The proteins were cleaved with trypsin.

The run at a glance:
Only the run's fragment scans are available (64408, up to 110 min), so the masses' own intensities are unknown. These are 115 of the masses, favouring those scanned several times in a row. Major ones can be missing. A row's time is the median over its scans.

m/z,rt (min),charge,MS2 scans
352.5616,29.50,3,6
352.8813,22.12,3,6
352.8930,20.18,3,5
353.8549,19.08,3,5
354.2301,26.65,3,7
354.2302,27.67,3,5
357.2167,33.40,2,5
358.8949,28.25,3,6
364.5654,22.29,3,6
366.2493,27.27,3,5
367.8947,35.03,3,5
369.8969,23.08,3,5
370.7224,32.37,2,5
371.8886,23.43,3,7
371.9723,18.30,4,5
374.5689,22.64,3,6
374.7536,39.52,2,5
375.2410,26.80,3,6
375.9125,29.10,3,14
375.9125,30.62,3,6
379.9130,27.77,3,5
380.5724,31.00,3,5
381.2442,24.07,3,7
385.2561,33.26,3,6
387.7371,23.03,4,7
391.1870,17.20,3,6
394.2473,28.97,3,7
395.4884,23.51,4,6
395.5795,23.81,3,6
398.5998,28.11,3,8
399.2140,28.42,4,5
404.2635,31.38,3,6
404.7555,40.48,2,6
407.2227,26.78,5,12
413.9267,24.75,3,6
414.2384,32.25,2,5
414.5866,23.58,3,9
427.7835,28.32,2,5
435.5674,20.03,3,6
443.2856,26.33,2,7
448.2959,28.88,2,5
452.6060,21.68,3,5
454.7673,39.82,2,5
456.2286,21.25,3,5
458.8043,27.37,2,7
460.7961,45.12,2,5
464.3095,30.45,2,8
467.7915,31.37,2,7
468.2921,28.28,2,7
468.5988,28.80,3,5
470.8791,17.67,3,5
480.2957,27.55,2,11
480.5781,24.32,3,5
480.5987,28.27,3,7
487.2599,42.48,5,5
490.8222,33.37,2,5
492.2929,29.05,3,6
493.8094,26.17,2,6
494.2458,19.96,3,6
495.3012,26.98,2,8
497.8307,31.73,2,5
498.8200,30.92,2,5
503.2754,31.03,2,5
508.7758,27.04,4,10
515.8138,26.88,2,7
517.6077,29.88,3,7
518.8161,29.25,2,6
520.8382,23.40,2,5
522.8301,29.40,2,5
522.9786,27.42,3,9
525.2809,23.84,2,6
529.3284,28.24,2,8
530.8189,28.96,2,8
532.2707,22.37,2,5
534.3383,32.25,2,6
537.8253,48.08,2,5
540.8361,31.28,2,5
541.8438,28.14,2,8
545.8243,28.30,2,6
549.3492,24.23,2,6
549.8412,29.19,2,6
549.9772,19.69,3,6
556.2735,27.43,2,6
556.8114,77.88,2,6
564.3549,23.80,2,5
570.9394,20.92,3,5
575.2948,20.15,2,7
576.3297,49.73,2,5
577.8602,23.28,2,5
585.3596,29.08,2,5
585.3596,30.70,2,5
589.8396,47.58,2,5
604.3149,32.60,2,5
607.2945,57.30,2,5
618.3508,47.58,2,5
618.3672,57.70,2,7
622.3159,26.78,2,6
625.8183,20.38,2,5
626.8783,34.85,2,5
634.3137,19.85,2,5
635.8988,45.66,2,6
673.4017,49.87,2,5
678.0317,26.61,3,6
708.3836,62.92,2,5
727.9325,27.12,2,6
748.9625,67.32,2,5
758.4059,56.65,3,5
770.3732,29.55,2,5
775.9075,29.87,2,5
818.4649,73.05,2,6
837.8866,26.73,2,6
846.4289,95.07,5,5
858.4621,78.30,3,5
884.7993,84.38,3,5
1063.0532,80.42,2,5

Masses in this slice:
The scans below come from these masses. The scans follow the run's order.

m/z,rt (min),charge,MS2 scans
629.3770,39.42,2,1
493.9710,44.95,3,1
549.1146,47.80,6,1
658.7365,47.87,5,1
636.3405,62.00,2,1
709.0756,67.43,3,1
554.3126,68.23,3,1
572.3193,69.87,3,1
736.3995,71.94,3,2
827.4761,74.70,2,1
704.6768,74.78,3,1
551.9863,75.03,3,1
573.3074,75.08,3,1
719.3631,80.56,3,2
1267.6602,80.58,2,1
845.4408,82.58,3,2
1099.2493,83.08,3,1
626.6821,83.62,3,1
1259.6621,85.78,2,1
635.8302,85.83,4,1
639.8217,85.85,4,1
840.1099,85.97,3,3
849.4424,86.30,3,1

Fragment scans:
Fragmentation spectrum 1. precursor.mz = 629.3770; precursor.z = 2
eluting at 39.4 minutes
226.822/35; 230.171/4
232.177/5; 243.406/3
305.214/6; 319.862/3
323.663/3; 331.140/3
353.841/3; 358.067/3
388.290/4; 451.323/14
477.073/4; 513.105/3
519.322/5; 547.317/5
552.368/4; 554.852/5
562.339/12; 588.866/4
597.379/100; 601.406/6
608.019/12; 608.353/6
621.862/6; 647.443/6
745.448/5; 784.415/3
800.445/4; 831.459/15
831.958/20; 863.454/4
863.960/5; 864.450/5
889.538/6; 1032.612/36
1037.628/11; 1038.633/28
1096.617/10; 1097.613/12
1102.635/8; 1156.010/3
Candidate peptides: no reliable match

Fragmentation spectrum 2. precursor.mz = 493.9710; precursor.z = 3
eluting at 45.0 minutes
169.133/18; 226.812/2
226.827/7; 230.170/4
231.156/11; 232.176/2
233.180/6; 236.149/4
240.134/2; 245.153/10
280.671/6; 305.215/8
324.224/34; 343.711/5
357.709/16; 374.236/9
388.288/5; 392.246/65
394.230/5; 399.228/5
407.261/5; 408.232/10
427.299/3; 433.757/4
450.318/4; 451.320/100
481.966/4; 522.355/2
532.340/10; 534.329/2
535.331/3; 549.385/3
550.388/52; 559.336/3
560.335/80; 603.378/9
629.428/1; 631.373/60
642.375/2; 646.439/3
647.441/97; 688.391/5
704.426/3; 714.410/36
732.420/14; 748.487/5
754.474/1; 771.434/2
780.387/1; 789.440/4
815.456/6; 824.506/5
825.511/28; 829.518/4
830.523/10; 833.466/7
Candidate peptides:
1. (tmtpro)-SPAATTPVK(tmtpro) 99%
Fragment annotation: 240.134 is int. PAA, 305.215 is tag ion, 324.224 is y3^2, 392.246 is b1, 451.320 is y1, 532.340 is a3, 550.388 is y2, 560.335 is b3, 603.378 is a4, 629.428 is y3-H2O, 631.373 is b4, 647.441 is y3, 704.426 is a5, 714.410 is b5-H2O, 732.420 is b5, 748.487 is y4, 815.456 is b6-H2O, 833.466 is b6

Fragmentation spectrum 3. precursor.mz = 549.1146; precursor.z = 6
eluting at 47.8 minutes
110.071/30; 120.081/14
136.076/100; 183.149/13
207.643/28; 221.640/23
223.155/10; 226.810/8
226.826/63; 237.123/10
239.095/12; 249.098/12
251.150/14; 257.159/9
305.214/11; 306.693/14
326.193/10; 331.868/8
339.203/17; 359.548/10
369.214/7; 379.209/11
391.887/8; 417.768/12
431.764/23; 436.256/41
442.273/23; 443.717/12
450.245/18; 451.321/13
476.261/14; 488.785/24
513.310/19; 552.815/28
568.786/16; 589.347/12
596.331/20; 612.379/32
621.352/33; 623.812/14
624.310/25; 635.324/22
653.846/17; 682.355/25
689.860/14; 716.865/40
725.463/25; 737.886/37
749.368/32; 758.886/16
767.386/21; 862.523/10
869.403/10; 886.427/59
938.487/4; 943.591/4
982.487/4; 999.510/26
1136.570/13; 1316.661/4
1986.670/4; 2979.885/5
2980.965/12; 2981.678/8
Candidate peptides:
1. (tmtpro)-HAVIHNQSN(deam)GSTYTPLQHIHNGQGAFR 90%
Fragment annotation: 110.071 is imm. H, 120.081 is imm. F, 136.076 is imm. Y, 221.640 is b1^2, 223.155 is int. IH-CO, 251.150 is int. IH, 257.159 is b2^2, 305.214 is tag ion, 306.693 is b3^2, 326.193 is b6^3, 339.203 is int. PLQ, 379.209 is int. LQH, 431.764 is b5^2, 442.273 is b1, 443.717 is y8^2, 450.245 is y4, 476.261 is int. PLQH, 488.785 is b6^2, 513.310 is b2, 552.815 is b7^2, 568.786 is y10^2, 589.347 is int. PLQHI, 596.331 is b8^2, 612.379 is b3, 624.310 is y11-NH3^2, 635.324 is y6, 653.846 is b9^2, 682.355 is b10^2, 716.865 is b11-H2O^2, 725.463 is b4, 737.886 is y13^2, 749.368 is y7, 767.386 is b12-H2O^2, 862.523 is b5, 869.403 is y8-NH3, 886.427 is y8, 982.487 is y9-NH3, 999.510 is y9, 1136.570 is y10

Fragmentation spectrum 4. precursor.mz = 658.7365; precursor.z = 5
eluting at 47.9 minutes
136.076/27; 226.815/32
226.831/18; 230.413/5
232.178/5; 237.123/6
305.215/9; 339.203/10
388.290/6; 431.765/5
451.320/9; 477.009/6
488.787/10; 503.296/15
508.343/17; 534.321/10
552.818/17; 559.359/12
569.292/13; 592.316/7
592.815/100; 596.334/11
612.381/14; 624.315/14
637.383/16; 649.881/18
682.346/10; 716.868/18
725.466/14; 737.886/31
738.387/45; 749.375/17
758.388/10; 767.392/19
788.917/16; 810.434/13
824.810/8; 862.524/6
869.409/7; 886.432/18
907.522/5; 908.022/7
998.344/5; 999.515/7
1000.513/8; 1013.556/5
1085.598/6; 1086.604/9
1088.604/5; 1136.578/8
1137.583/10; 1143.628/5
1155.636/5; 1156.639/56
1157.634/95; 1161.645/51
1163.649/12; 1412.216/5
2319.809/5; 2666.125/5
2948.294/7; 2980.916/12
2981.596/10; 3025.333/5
Candidate peptides:
1. (tmtpro)-HAVIHNQSN(deam)GSTYTPLQHIHNGQGAFR 35%
Fragment annotation: 136.076 is imm. Y, 305.215 is tag ion, 339.203 is int. PLQ, 431.765 is b5^2, 488.787 is b6^2, 552.818 is b7^2, 596.334 is b8^2, 612.381 is b3, 716.868 is b11-H2O^2, 725.466 is b4, 737.886 is y13^2, 738.387 is y13^2 13C, 749.375 is y7, 767.392 is b12-H2O^2, 862.524 is b5, 869.409 is y8-NH3, 886.432 is y8, 999.515 is y9, 1000.513 is y9 13C, 1136.578 is y10, 1137.583 is y10 13C, 1412.216 is b23-NH3^2

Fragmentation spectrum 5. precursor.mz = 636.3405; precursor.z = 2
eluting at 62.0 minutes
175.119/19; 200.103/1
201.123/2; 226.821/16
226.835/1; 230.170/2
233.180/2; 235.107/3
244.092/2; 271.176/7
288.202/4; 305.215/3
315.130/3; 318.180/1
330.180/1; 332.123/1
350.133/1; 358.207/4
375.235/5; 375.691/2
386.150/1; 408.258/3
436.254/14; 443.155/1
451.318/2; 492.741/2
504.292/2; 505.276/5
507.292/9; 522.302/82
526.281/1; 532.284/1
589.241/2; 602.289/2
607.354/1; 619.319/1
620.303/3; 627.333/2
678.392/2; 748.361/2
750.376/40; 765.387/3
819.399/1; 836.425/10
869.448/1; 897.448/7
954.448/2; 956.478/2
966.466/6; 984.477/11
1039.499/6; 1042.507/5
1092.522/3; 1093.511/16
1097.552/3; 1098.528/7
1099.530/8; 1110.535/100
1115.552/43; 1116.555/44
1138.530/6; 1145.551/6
Candidate peptides:
1. (tmtpro)-MAQDFSLR 99%
Fragment annotation: 175.119 is y1, 200.103 is int. AQ, 201.123 is int. SL, 235.107 is int. FS, 244.092 is int. QD, 271.176 is y2-NH3, 288.202 is y2, 305.215 is tag ion, 315.130 is int. AQD, 332.123 is int. DFS-H2O, 350.133 is int. DFS, 358.207 is y3-NH3, 375.235 is y3, 408.258 is a1, 436.254 is b1, 504.292 is y4-H2O, 505.276 is y4-NH3, 507.292 is b2, 522.302 is y4, 607.354 is a3, 619.319 is y5-H2O, 620.303 is y5-NH3, 627.333 is prec-H2O^2, 748.361 is y6-NH3, 750.376 is b4, 765.387 is y6, 819.399 is y7-NH3, 836.425 is y7, 869.448 is a5, 897.448 is b5, 956.478 is a6, 966.466 is b6-H2O, 984.477 is b6, 1097.552 is b7

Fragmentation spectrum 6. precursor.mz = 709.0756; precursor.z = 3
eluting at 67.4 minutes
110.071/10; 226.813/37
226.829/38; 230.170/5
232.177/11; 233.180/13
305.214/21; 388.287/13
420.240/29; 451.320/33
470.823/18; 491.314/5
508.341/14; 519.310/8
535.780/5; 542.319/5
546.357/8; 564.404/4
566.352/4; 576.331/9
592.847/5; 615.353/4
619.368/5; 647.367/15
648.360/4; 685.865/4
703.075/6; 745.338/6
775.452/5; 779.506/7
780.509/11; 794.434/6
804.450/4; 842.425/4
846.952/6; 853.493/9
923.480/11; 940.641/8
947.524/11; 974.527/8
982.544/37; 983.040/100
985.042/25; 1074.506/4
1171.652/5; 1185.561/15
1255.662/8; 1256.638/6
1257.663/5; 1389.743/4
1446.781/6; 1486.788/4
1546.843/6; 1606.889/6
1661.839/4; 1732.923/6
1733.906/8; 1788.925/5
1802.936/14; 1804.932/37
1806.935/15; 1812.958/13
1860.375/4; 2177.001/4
Candidate peptides:
1. (tmtpro)-DVGAFEFDK(tmtpro)GK(tmtpro) 99%
Fragment annotation: 305.214 is tag ion, 420.240 is b1, 451.320 is y1, 470.823 is y3^2, 491.314 is a2, 508.341 is y2, 519.310 is b2, 576.331 is b3, 619.368 is a4, 647.367 is b4, 703.075 is prec-H2O^3, 775.452 is y8^2, 794.434 is b5, 853.493 is y10^2, 923.480 is b6, 940.641 is y3, 1185.561 is b8, 1606.889 is y9

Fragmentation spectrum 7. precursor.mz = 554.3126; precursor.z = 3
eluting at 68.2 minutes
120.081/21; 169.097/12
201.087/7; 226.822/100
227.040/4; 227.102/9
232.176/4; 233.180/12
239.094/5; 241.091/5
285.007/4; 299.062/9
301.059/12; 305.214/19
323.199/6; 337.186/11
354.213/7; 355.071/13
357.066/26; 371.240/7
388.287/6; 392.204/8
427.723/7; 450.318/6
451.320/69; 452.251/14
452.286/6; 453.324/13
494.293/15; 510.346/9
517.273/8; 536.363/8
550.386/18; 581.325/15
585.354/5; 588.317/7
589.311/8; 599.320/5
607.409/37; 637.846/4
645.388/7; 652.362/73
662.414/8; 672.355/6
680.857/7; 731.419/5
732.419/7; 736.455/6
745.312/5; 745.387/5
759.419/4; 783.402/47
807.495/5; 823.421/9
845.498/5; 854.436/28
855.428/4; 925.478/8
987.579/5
Candidate peptides:
1. (tmtpro)-FQ(deam)AMAAEGVK(tmtpro) 99%
Fragment annotation: 120.081 is imm. F, 201.087 is int. Q(deam)A, 305.214 is tag ion, 451.320 is y1, 452.286 is b1, 550.386 is y2, 581.325 is b2, 607.409 is y3, 652.362 is b3, 736.455 is y4, 783.402 is b4, 807.495 is y5, 854.436 is b5, 925.478 is b6

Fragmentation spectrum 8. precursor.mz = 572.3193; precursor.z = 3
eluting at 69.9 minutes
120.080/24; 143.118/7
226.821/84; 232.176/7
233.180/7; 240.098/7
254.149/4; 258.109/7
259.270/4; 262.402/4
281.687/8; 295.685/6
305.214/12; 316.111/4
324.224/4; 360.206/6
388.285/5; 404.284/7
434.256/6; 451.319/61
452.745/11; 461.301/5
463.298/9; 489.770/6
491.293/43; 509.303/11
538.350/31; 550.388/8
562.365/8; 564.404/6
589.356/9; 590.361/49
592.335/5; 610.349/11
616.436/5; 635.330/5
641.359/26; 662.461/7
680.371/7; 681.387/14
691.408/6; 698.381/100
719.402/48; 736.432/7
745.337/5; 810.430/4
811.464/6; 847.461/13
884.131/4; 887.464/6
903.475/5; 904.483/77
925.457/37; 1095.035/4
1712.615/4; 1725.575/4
Candidate peptides:
1. (tmtpro)-WVEQGIGCSK(tmtpro) 99%
Fragment annotation: 240.098 is int. EQ-H2O, 258.109 is int. EQ, 305.214 is tag ion, 451.319 is y1, 463.298 is a1, 489.770 is y7-H2O^2, 491.293 is b1, 538.350 is y2, 562.365 is a2, 590.361 is b2, 641.359 is y3, 680.371 is y4-H2O, 691.408 is a3, 698.381 is y4, 719.402 is b3, 811.464 is y5, 847.461 is b4, 887.464 is b5-NH3, 904.483 is b5

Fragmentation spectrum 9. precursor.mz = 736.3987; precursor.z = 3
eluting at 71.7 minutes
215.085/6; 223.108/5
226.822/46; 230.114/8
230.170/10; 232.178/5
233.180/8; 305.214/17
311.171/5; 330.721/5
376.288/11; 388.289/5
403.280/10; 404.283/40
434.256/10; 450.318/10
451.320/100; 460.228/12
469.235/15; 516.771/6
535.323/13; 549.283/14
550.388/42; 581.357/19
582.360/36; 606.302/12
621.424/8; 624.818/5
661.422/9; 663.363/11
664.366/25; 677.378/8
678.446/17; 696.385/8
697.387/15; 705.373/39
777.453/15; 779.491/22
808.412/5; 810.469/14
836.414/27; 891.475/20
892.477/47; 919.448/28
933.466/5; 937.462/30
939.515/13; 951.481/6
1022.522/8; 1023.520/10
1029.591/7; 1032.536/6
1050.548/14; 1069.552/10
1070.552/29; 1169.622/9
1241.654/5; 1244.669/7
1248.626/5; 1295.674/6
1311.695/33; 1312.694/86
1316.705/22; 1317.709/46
Candidate peptides:
1. (tmtpro)-EN(deam)GVMTLQSYTQVK(tmtpro) 99%
Fragment annotation: 305.214 is tag ion, 434.256 is b1, 451.320 is y1, 549.283 is b2, 550.388 is y2, 606.302 is b3, 661.422 is y3-NH3, 677.378 is a4, 678.446 is y3, 705.373 is b4, 779.491 is y4, 836.414 is b5, 919.448 is b6-H2O, 937.462 is b6, 1029.591 is y6, 1032.536 is b7-H2O, 1050.548 is b7

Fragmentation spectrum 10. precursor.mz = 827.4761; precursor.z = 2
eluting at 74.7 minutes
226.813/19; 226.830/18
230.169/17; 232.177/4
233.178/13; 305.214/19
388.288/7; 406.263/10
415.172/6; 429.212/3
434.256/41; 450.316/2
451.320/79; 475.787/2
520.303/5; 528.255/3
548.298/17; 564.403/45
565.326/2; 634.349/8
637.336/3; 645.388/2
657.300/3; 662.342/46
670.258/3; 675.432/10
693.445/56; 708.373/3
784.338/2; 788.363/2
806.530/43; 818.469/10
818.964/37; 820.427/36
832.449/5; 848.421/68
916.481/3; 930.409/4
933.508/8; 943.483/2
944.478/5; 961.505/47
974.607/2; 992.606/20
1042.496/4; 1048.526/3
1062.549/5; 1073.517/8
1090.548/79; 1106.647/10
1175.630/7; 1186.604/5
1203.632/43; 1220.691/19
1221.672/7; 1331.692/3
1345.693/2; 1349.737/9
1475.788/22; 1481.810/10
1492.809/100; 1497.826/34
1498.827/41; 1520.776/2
Candidate peptides:
1. (tmtpro)-ENNWLEIK(tmtpro) 99%
Fragment annotation: 305.214 is tag ion, 406.263 is a1, 415.172 is int. NNW, 429.212 is int. WLE, 434.256 is b1, 451.320 is y1, 520.303 is a2, 528.255 is int. NNWL, 548.298 is b2, 564.403 is y2, 634.349 is a3, 662.342 is b3, 675.432 is y3-H2O, 693.445 is y3, 806.530 is y4, 818.469 is prec-H2O^2, 818.964 is prec-NH3^2, 820.427 is a4, 848.421 is b4, 933.508 is a5, 944.478 is b5-NH3, 961.505 is b5, 974.607 is y5-H2O, 992.606 is y5, 1062.549 is a6, 1073.517 is b6-NH3, 1090.548 is b6, 1106.647 is y6, 1175.630 is a7, 1186.604 is b7-NH3, 1203.632 is b7, 1220.691 is y7

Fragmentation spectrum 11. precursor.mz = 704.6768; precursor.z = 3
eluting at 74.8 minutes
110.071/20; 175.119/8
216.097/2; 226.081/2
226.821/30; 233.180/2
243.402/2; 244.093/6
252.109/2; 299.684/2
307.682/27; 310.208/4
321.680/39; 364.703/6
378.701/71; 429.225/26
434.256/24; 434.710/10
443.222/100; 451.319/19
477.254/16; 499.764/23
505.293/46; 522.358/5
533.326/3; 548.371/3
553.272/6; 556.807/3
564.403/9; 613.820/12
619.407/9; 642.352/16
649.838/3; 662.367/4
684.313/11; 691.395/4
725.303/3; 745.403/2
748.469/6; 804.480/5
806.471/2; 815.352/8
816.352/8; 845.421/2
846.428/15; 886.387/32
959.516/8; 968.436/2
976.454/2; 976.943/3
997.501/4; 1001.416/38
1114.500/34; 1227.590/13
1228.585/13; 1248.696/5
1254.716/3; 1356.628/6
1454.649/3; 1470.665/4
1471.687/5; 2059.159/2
Candidate peptides:
1. (tmtpro)-EAHNELLDAMMQSYR 99%
Fragment annotation: 110.071 is imm. H, 175.119 is y1, 216.097 is int. QS, 226.081 is int. NE-H2O, 244.093 is int. NE, 252.109 is int. HN, 321.680 is b3^2, 378.701 is b4^2, 434.256 is b1, 434.710 is b5-NH3^2, 443.222 is b5^2, 499.764 is b6^2, 505.293 is b2, 553.272 is y4, 613.820 is b8^2, 642.352 is b3, 684.313 is y5, 815.352 is y6, 816.352 is y6 13C, 886.387 is y7, 1001.416 is y8, 1114.500 is y9, 1227.590 is y10, 1228.585 is y10 13C, 1356.628 is y11, 1470.665 is y12

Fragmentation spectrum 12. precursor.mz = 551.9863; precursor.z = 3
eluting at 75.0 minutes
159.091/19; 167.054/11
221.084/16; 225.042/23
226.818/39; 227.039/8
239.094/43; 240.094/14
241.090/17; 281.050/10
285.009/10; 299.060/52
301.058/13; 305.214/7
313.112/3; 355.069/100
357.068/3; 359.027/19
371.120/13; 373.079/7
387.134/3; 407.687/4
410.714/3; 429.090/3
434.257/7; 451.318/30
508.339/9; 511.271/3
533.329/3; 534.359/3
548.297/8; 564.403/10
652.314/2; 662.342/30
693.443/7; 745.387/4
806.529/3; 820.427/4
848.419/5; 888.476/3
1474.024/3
The same neutral mass as scan 10, at another charge and at about the same time. Shared peaks include scan 10's b1, b2, b3, b4, y1, y2, y3 and y4.
Candidate peptides:
1. (tmtpro)-ENNWLEIK(tmtpro) 99%
Fragment annotation: 159.091 is imm. W, 305.214 is tag ion, 434.257 is b1, 451.318 is y1, 548.297 is b2, 564.403 is y2, 662.342 is b3, 693.443 is y3, 806.529 is y4, 820.427 is a4, 848.419 is b4

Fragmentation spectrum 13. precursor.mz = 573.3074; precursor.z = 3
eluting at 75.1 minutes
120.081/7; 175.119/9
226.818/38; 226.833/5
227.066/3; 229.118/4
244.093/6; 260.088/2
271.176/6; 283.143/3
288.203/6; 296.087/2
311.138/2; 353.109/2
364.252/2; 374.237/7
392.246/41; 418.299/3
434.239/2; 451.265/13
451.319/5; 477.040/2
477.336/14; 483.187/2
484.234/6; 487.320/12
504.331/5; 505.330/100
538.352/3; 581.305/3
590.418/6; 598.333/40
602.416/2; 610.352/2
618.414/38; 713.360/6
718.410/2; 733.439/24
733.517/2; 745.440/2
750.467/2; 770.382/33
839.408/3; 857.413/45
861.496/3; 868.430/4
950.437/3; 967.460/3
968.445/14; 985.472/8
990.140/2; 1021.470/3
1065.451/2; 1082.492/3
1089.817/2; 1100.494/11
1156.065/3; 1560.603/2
Candidate peptides:
1. (tmtpro)-SLIDQSGDFYLR 99%
Fragment annotation: 120.081 is imm. F, 175.119 is y1, 229.118 is int. ID, 244.093 is int. DQ, 260.088 is int. SGD, 271.176 is y2-NH3, 283.143 is int. FY-CO, 288.203 is y2, 311.138 is int. FY, 364.252 is a1, 392.246 is b1, 434.239 is y3-NH3, 451.265 is y3, 477.336 is a2, 483.187 is int. GDFY, 484.234 is y8-H2O^2, 487.320 is b2-H2O, 505.330 is b2, 581.305 is y4-NH3, 590.418 is a3, 598.333 is y4, 618.414 is b3, 713.360 is y5, 733.439 is b4, 770.382 is y6, 839.408 is y7-H2O, 857.413 is y7, 861.496 is b5, 967.460 is y8-H2O, 968.445 is y8-NH3, 985.472 is y8, 1082.492 is y9-H2O, 1100.494 is y9

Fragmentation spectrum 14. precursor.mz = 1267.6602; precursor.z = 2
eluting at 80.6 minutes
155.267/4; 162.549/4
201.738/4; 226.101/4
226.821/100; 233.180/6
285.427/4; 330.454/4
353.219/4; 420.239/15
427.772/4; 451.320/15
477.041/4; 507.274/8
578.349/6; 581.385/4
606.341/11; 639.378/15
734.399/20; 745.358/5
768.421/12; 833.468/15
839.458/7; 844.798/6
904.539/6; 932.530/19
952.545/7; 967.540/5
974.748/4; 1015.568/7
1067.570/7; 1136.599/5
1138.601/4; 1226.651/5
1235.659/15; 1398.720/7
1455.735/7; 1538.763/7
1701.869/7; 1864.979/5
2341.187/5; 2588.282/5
Candidate peptides:
1. (tmtpro)-DSVGAVVM(ox)GPYADLAEGMK(tmtpro) 99%
Fragment annotation: 420.239 is b1, 451.320 is y1, 507.274 is b2, 578.349 is a3, 606.341 is b3, 639.378 is y3, 734.399 is b5, 768.421 is y4, 833.468 is b6, 839.458 is y5, 904.539 is a7, 932.530 is b7, 952.545 is y6, 1015.568 is b8-CH4SO, 1067.570 is y7, 1136.599 is b9, 1138.601 is y8, 1235.659 is prec-CH4SO^2, 1398.720 is y10, 1455.735 is y11, 1701.869 is y13, 1864.979 is y16-CH4SO

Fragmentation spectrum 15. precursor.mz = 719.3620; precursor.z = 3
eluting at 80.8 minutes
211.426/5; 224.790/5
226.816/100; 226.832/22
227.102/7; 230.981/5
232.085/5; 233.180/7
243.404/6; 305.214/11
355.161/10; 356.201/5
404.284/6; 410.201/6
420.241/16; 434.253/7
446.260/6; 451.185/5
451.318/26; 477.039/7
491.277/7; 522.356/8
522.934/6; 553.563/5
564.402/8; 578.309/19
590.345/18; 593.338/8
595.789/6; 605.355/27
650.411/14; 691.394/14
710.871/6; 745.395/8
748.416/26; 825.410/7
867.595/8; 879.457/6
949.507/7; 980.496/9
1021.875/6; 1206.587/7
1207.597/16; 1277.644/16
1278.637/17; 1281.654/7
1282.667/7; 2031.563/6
Candidate peptides:
1. (tmtpro)-DTGIGMAPEQMQGLFTR 90%
Fragment annotation: 305.214 is tag ion, 355.161 is int. PEQ, 420.241 is b1, 578.309 is b3, 593.338 is y5, 691.394 is b4, 748.416 is b5, 879.457 is b6, 980.496 is y8, 1206.587 is y10, 1277.644 is y11, 1278.637 is y11 13C

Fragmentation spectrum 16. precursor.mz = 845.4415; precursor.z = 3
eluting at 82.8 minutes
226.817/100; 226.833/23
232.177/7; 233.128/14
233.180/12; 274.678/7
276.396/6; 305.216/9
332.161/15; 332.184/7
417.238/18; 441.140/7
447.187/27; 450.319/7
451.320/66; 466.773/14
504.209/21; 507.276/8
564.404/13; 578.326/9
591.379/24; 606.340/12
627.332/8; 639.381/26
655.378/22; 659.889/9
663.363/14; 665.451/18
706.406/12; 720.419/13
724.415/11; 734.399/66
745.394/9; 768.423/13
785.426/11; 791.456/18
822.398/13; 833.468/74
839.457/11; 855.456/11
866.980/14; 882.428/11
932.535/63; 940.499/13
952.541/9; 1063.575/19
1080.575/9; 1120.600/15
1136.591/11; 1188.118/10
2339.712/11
Same neutral mass as scan 14, in a different charge state, but 2 min later. The peaks in common include that scan's b6, b7, b9, y1, y3, y4, y5 and y6.
Candidate peptides:
1. (tmtpro)-DSVGAVVM(ox)GPYADLAEGMK(tmtpro) 85%
2. (tmtpro)-DSVGAVVMGPYADLAEGM(ox)K(tmtpro) 10%
The doubt is over which residue is modified.
Fragment annotation (first sequence): 305.216 is tag ion, 332.161 is int. PYA, 447.187 is int. PYAD, 451.320 is y1, 507.276 is b2, 606.340 is b3, 639.381 is y3, 663.363 is b4, 706.406 is a5, 734.399 is b5, 768.423 is y4, 833.468 is b6, 839.457 is y5, 932.535 is b7, 952.541 is y6, 1120.600 is y8-H2O, 1136.591 is b9

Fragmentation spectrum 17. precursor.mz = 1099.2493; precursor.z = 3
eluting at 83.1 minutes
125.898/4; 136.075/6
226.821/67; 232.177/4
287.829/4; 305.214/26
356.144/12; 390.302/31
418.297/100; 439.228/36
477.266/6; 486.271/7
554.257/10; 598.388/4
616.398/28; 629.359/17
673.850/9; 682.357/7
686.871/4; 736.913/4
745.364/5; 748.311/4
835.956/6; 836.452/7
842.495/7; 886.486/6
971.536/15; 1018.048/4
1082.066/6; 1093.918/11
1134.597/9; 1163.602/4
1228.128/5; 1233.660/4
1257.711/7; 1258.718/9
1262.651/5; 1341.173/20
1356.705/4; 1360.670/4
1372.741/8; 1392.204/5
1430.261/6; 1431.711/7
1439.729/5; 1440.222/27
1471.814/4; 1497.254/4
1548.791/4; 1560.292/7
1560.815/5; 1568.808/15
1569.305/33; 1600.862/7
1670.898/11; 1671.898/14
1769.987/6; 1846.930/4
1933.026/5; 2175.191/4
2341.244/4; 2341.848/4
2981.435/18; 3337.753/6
Candidate peptides:
1. (tmtpro)-LPTPEEYQTYVAQVDK(tmtpro)TAVDTYR 99%
Fragment annotation: 136.075 is imm. Y, 305.214 is tag ion, 356.144 is int. PEE, 390.302 is a1, 418.297 is b1, 439.228 is y3, 554.257 is y4, 598.388 is b3-H2O, 616.398 is b3, 629.359 is y8^2, 686.871 is y9^2, 748.311 is int. PEEYQT, 835.956 is y12^2, 836.452 is y12^2 13C, 842.495 is b5, 971.536 is b6, 1134.597 is b7, 1257.711 is y8, 1258.718 is y8 13C, 1262.651 is b8, 1372.741 is y9, 1439.729 is y22^2, 1471.814 is y10, 1670.898 is y12, 1671.898 is y12 13C, 1769.987 is y13, 1933.026 is y14

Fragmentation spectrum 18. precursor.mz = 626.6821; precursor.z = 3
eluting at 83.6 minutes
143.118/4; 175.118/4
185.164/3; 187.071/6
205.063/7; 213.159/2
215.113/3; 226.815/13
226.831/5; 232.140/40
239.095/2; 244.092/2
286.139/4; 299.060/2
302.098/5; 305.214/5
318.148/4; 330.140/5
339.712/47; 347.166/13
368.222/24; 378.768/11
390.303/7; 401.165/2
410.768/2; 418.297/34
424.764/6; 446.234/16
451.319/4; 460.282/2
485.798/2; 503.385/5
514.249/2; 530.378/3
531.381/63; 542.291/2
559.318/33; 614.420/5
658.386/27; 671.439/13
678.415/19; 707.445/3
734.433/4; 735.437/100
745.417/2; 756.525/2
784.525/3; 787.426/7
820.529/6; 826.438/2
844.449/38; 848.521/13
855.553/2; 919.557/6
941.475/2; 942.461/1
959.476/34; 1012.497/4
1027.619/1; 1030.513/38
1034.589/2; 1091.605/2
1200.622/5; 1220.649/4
Candidate peptides:
1. (tmtpro)-LIM(ox)GLADGEVLVDGR 99%
Fragment annotation: 175.118 is y1, 185.164 is int. VL-CO, 187.071 is int. AD, 205.063 is int. M(ox)G, 213.159 is int. VL, 215.113 is y2-NH3, 232.140 is y2, 244.092 is int. ADG, 286.139 is int. GEV, 302.098 is int. DGE, 305.214 is tag ion, 318.148 is int. IM(ox)G, 330.140 is y3-NH3, 347.166 is y3, 390.303 is a1, 401.165 is int. DGEV, 418.297 is b1, 446.234 is y4, 503.385 is a2, 531.381 is b2, 542.291 is y5-NH3, 559.318 is y5, 614.420 is b3-CH4SO, 658.386 is y6, 671.439 is b4-CH4SO, 678.415 is b3, 707.445 is a4, 735.437 is b4, 784.525 is b5-CH4SO, 787.426 is y7, 820.529 is a5, 826.438 is y8-H2O, 844.449 is y8, 848.521 is b5, 919.557 is b6, 959.476 is y9, 1012.497 is y10-H2O, 1030.513 is y10, 1034.589 is b7, 1091.605 is b8, 1200.622 is y12, 1220.649 is b9

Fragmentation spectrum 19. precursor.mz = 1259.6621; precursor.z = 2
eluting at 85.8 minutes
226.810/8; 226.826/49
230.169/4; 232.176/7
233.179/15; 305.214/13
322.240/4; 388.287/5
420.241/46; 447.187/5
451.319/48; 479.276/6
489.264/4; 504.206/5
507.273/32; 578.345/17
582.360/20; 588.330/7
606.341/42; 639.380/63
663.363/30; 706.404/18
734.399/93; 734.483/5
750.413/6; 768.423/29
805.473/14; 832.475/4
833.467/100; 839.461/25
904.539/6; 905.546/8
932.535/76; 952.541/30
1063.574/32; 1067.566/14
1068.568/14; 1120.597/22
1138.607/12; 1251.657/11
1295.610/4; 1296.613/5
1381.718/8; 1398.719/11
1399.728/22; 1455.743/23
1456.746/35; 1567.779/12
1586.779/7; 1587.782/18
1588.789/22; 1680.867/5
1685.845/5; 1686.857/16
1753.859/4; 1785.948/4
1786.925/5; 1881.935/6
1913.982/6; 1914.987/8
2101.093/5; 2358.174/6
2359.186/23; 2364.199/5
Against scan 16, this peptide measures about 15.99 Da lighter. Shared peaks include scan 16's b5, b6, b7, y1, y3, y4, y5 and y6. Moved by the same mass: that scan's b9 to 1120.597.
Candidate peptides:
1. (tmtpro)-DSVGAVVMGPYADLAEGMK(tmtpro) 99%
Fragment annotation: 305.214 is tag ion, 420.241 is b1, 447.187 is int. PYAD, 451.319 is y1, 479.276 is a2, 489.264 is b2-H2O, 507.273 is b2, 578.345 is a3, 582.360 is y2, 588.330 is b3-H2O, 606.341 is b3, 639.380 is y3, 663.363 is b4, 706.404 is a5, 734.399 is b5, 750.413 is y4-H2O, 768.423 is y4, 805.473 is a6, 833.467 is b6, 839.461 is y5, 904.539 is a7, 932.535 is b7, 952.541 is y6, 1063.574 is b8, 1067.566 is y7, 1068.568 is y7 13C, 1120.597 is b9, 1138.607 is y8, 1398.719 is y10, 1455.743 is y11, 1456.746 is y11 13C, 1586.779 is y12, 1685.845 is y13

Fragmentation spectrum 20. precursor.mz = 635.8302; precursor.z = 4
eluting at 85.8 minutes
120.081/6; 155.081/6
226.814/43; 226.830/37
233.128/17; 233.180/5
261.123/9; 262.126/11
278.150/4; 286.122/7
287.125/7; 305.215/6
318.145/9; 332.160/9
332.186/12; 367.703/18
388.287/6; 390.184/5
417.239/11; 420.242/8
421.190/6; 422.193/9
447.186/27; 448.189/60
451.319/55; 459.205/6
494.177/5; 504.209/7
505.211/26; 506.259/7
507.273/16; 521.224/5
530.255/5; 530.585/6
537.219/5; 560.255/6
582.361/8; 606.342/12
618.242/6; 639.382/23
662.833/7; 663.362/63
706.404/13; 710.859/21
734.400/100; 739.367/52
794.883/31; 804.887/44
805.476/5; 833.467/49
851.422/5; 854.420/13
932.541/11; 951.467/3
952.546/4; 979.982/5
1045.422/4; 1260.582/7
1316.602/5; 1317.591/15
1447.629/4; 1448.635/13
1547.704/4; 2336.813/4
Compared with scan 19, the neutral mass is about 21.98 Da heavier. Recurring here: scan 19's b4, b5, b6, b7, y1, y2, y3 and y6.
Candidate peptides:
1. (tmtpro)-DSVGAVVMGPYADLAEGMK(tmtpro) with a sodium ion in place of a proton (+21.982 Da) (unlocalised) 90%
Fragment annotation: 155.081 is int. GP, 233.128 is int. PY-CO, 261.123 is int. PY, 286.122 is int. MGP, 305.215 is tag ion, 318.145 is int. GPY, 332.160 is int. PYA, 420.242 is b1, 451.319 is y1, 507.273 is b2, 582.361 is y2, 606.342 is b3, 639.382 is y3, 663.362 is b4, 706.404 is a5, 710.859 is y10^2, 734.400 is b5, 739.367 is y11^2, 804.887 is y12^2, 805.476 is a6, 833.467 is b6, 854.420 is y13^2, 932.541 is b7, 952.546 is y6

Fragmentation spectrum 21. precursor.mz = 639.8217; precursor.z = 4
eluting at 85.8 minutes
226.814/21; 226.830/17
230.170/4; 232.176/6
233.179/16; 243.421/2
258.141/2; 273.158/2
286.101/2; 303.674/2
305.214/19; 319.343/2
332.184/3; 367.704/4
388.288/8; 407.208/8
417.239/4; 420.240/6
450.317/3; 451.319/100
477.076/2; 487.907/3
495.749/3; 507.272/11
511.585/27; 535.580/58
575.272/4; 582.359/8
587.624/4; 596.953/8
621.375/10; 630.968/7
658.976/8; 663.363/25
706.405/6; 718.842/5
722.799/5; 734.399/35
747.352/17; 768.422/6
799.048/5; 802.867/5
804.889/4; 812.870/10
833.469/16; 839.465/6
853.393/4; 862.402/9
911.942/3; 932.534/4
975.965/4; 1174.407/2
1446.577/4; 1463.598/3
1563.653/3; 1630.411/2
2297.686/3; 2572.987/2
Relative to scan 19, this peptide measures about 37.95 Da heavier. The peaks in common include scan 19's b4, b5, b6, b7, y1, y2, y4 and y5.
Candidate peptides:
1. (tmtpro)-DSVGAVVMGPYADLAEGMK(tmtpro), carrying a calcium ion in place of two protons (+37.947 Da) at an undetermined site 90%
Fragment annotation: 305.214 is tag ion, 420.240 is b1, 451.319 is y1, 507.272 is b2, 582.359 is y2, 621.375 is y3-H2O, 663.363 is b4, 706.405 is a5, 718.842 is y10^2, 734.399 is b5, 747.352 is y11^2, 768.422 is y4, 812.870 is y12^2, 833.469 is b6, 839.465 is y5, 853.393 is y13-H2O^2, 862.402 is y13^2, 911.942 is y14^2, 932.534 is b7, 975.965 is y16^2

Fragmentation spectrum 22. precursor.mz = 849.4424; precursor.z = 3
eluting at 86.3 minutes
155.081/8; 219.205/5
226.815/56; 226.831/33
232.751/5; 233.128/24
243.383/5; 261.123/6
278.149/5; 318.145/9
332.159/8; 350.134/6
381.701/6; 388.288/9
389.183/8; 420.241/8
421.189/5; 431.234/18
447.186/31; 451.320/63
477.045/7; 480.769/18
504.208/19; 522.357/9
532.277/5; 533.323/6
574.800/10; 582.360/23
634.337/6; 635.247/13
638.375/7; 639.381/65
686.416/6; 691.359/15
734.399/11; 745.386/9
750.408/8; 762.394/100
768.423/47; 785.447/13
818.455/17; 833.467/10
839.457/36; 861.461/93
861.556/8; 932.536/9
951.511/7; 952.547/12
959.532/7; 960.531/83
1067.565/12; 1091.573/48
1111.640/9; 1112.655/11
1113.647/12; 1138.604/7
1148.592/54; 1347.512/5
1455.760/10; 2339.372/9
Relative to scan 19, this peptide measures about 28.00 Da heavier. The peaks in common include that scan's y1, y2, y3, y4, y5, y6, y7 and y8. Shifted by that mass: that scan's b3 to 634.337, b4 to 691.359, b5 to 762.394, b6 to 861.461, b7 to 960.531.
Candidate peptides:
1. (tmtpro)-DS(fo)VGAVVMGPYADLAEGMK(tmtpro) 90%
Fragment annotation: 155.081 is int. GP, 233.128 is int. PY-CO, 261.123 is int. PY, 318.145 is int. GPY, 332.159 is int. PYA, 350.134 is int. YAD, 389.183 is int. GPYA, 420.241 is b1, 447.186 is int. PYAD, 451.320 is y1, 582.360 is y2, 634.337 is b3, 639.381 is y3, 691.359 is b4, 734.399 is a5, 750.408 is y4-H2O, 762.394 is b5, 768.423 is y4, 833.467 is a6, 839.457 is y5, 861.461 is b6, 932.536 is a7, 952.547 is y6, 960.531 is b7, 1067.565 is y7, 1091.573 is b8, 1138.604 is y8, 1148.592 is b9

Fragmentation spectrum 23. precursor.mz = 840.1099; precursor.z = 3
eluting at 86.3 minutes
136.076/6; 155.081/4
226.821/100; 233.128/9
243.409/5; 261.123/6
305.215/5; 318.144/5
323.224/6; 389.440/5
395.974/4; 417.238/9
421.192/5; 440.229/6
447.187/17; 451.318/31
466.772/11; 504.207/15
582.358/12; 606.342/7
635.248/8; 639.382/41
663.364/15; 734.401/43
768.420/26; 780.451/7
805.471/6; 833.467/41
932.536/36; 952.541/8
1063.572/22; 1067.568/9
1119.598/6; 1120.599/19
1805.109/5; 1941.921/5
Same neutral mass as scan 19, in a different charge state. The peaks in common include that scan's b8, b9, y1, y2, y3, y4, y6 and y7.
Candidate peptides:
1. (tmtpro)-DSVGAVVMGPYADLAEGMK(tmtpro) 99%
Fragment annotation: 136.076 is imm. Y, 155.081 is int. GP, 233.128 is int. PY-CO, 261.123 is int. PY, 305.215 is tag ion, 318.144 is int. GPY, 447.187 is int. PYAD, 451.318 is y1, 582.358 is y2, 606.342 is b3, 639.382 is y3, 663.364 is b4, 734.401 is b5, 768.420 is y4, 805.471 is a6, 833.467 is b6, 932.536 is b7, 952.541 is y6, 1063.572 is b8, 1067.568 is y7, 1120.599 is b9

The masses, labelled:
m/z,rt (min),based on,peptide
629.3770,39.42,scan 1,no label
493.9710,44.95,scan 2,(tmtpro)-SPAATTPVK(tmtpro)
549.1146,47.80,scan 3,(tmtpro)-HAVIHNQSN(deam)GSTYTPLQHIHNGQGAFR
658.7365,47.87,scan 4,(tmtpro)-HAVIHNQSN(deam)GSTYTPLQHIHNGQGAFR (only a guess)
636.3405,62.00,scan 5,(tmtpro)-MAQDFSLR
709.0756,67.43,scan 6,(tmtpro)-DVGAFEFDK(tmtpro)GK(tmtpro)
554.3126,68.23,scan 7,(tmtpro)-FQ(deam)AMAAEGVK(tmtpro)
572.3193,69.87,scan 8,(tmtpro)-WVEQGIGCSK(tmtpro)
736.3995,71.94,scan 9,(tmtpro)-EN(deam)GVMTLQSYTQVK(tmtpro)
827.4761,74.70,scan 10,(tmtpro)-ENNWLEIK(tmtpro)
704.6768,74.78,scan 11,(tmtpro)-EAHNELLDAMMQSYR
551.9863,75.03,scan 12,(tmtpro)-ENNWLEIK(tmtpro)
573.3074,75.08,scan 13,(tmtpro)-SLIDQSGDFYLR
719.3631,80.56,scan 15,(tmtpro)-DTGIGMAPEQMQGLFTR
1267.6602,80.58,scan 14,(tmtpro)-DSVGAVVM(ox)GPYADLAEGMK(tmtpro)
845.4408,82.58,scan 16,(tmtpro)-DSVGAVVM(ox)GPYADLAEGMK(tmtpro) (site uncertain)
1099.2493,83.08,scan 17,(tmtpro)-LPTPEEYQTYVAQVDK(tmtpro)TAVDTYR
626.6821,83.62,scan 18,(tmtpro)-LIM(ox)GLADGEVLVDGR
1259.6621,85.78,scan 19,(tmtpro)-DSVGAVVMGPYADLAEGMK(tmtpro)
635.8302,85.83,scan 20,(tmtpro)-DSVGAVVMGPYADLAEGMK(tmtpro) + a sodium ion in place of a proton (+21.982 Da) (site open)
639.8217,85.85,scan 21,(tmtpro)-DSVGAVVMGPYADLAEGMK(tmtpro) + a calcium ion in place of two protons (+37.947 Da) (site open)
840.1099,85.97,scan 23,(tmtpro)-DSVGAVVMGPYADLAEGMK(tmtpro)
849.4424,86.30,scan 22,(tmtpro)-DS(fo)VGAVVMGPYADLAEGMK(tmtpro)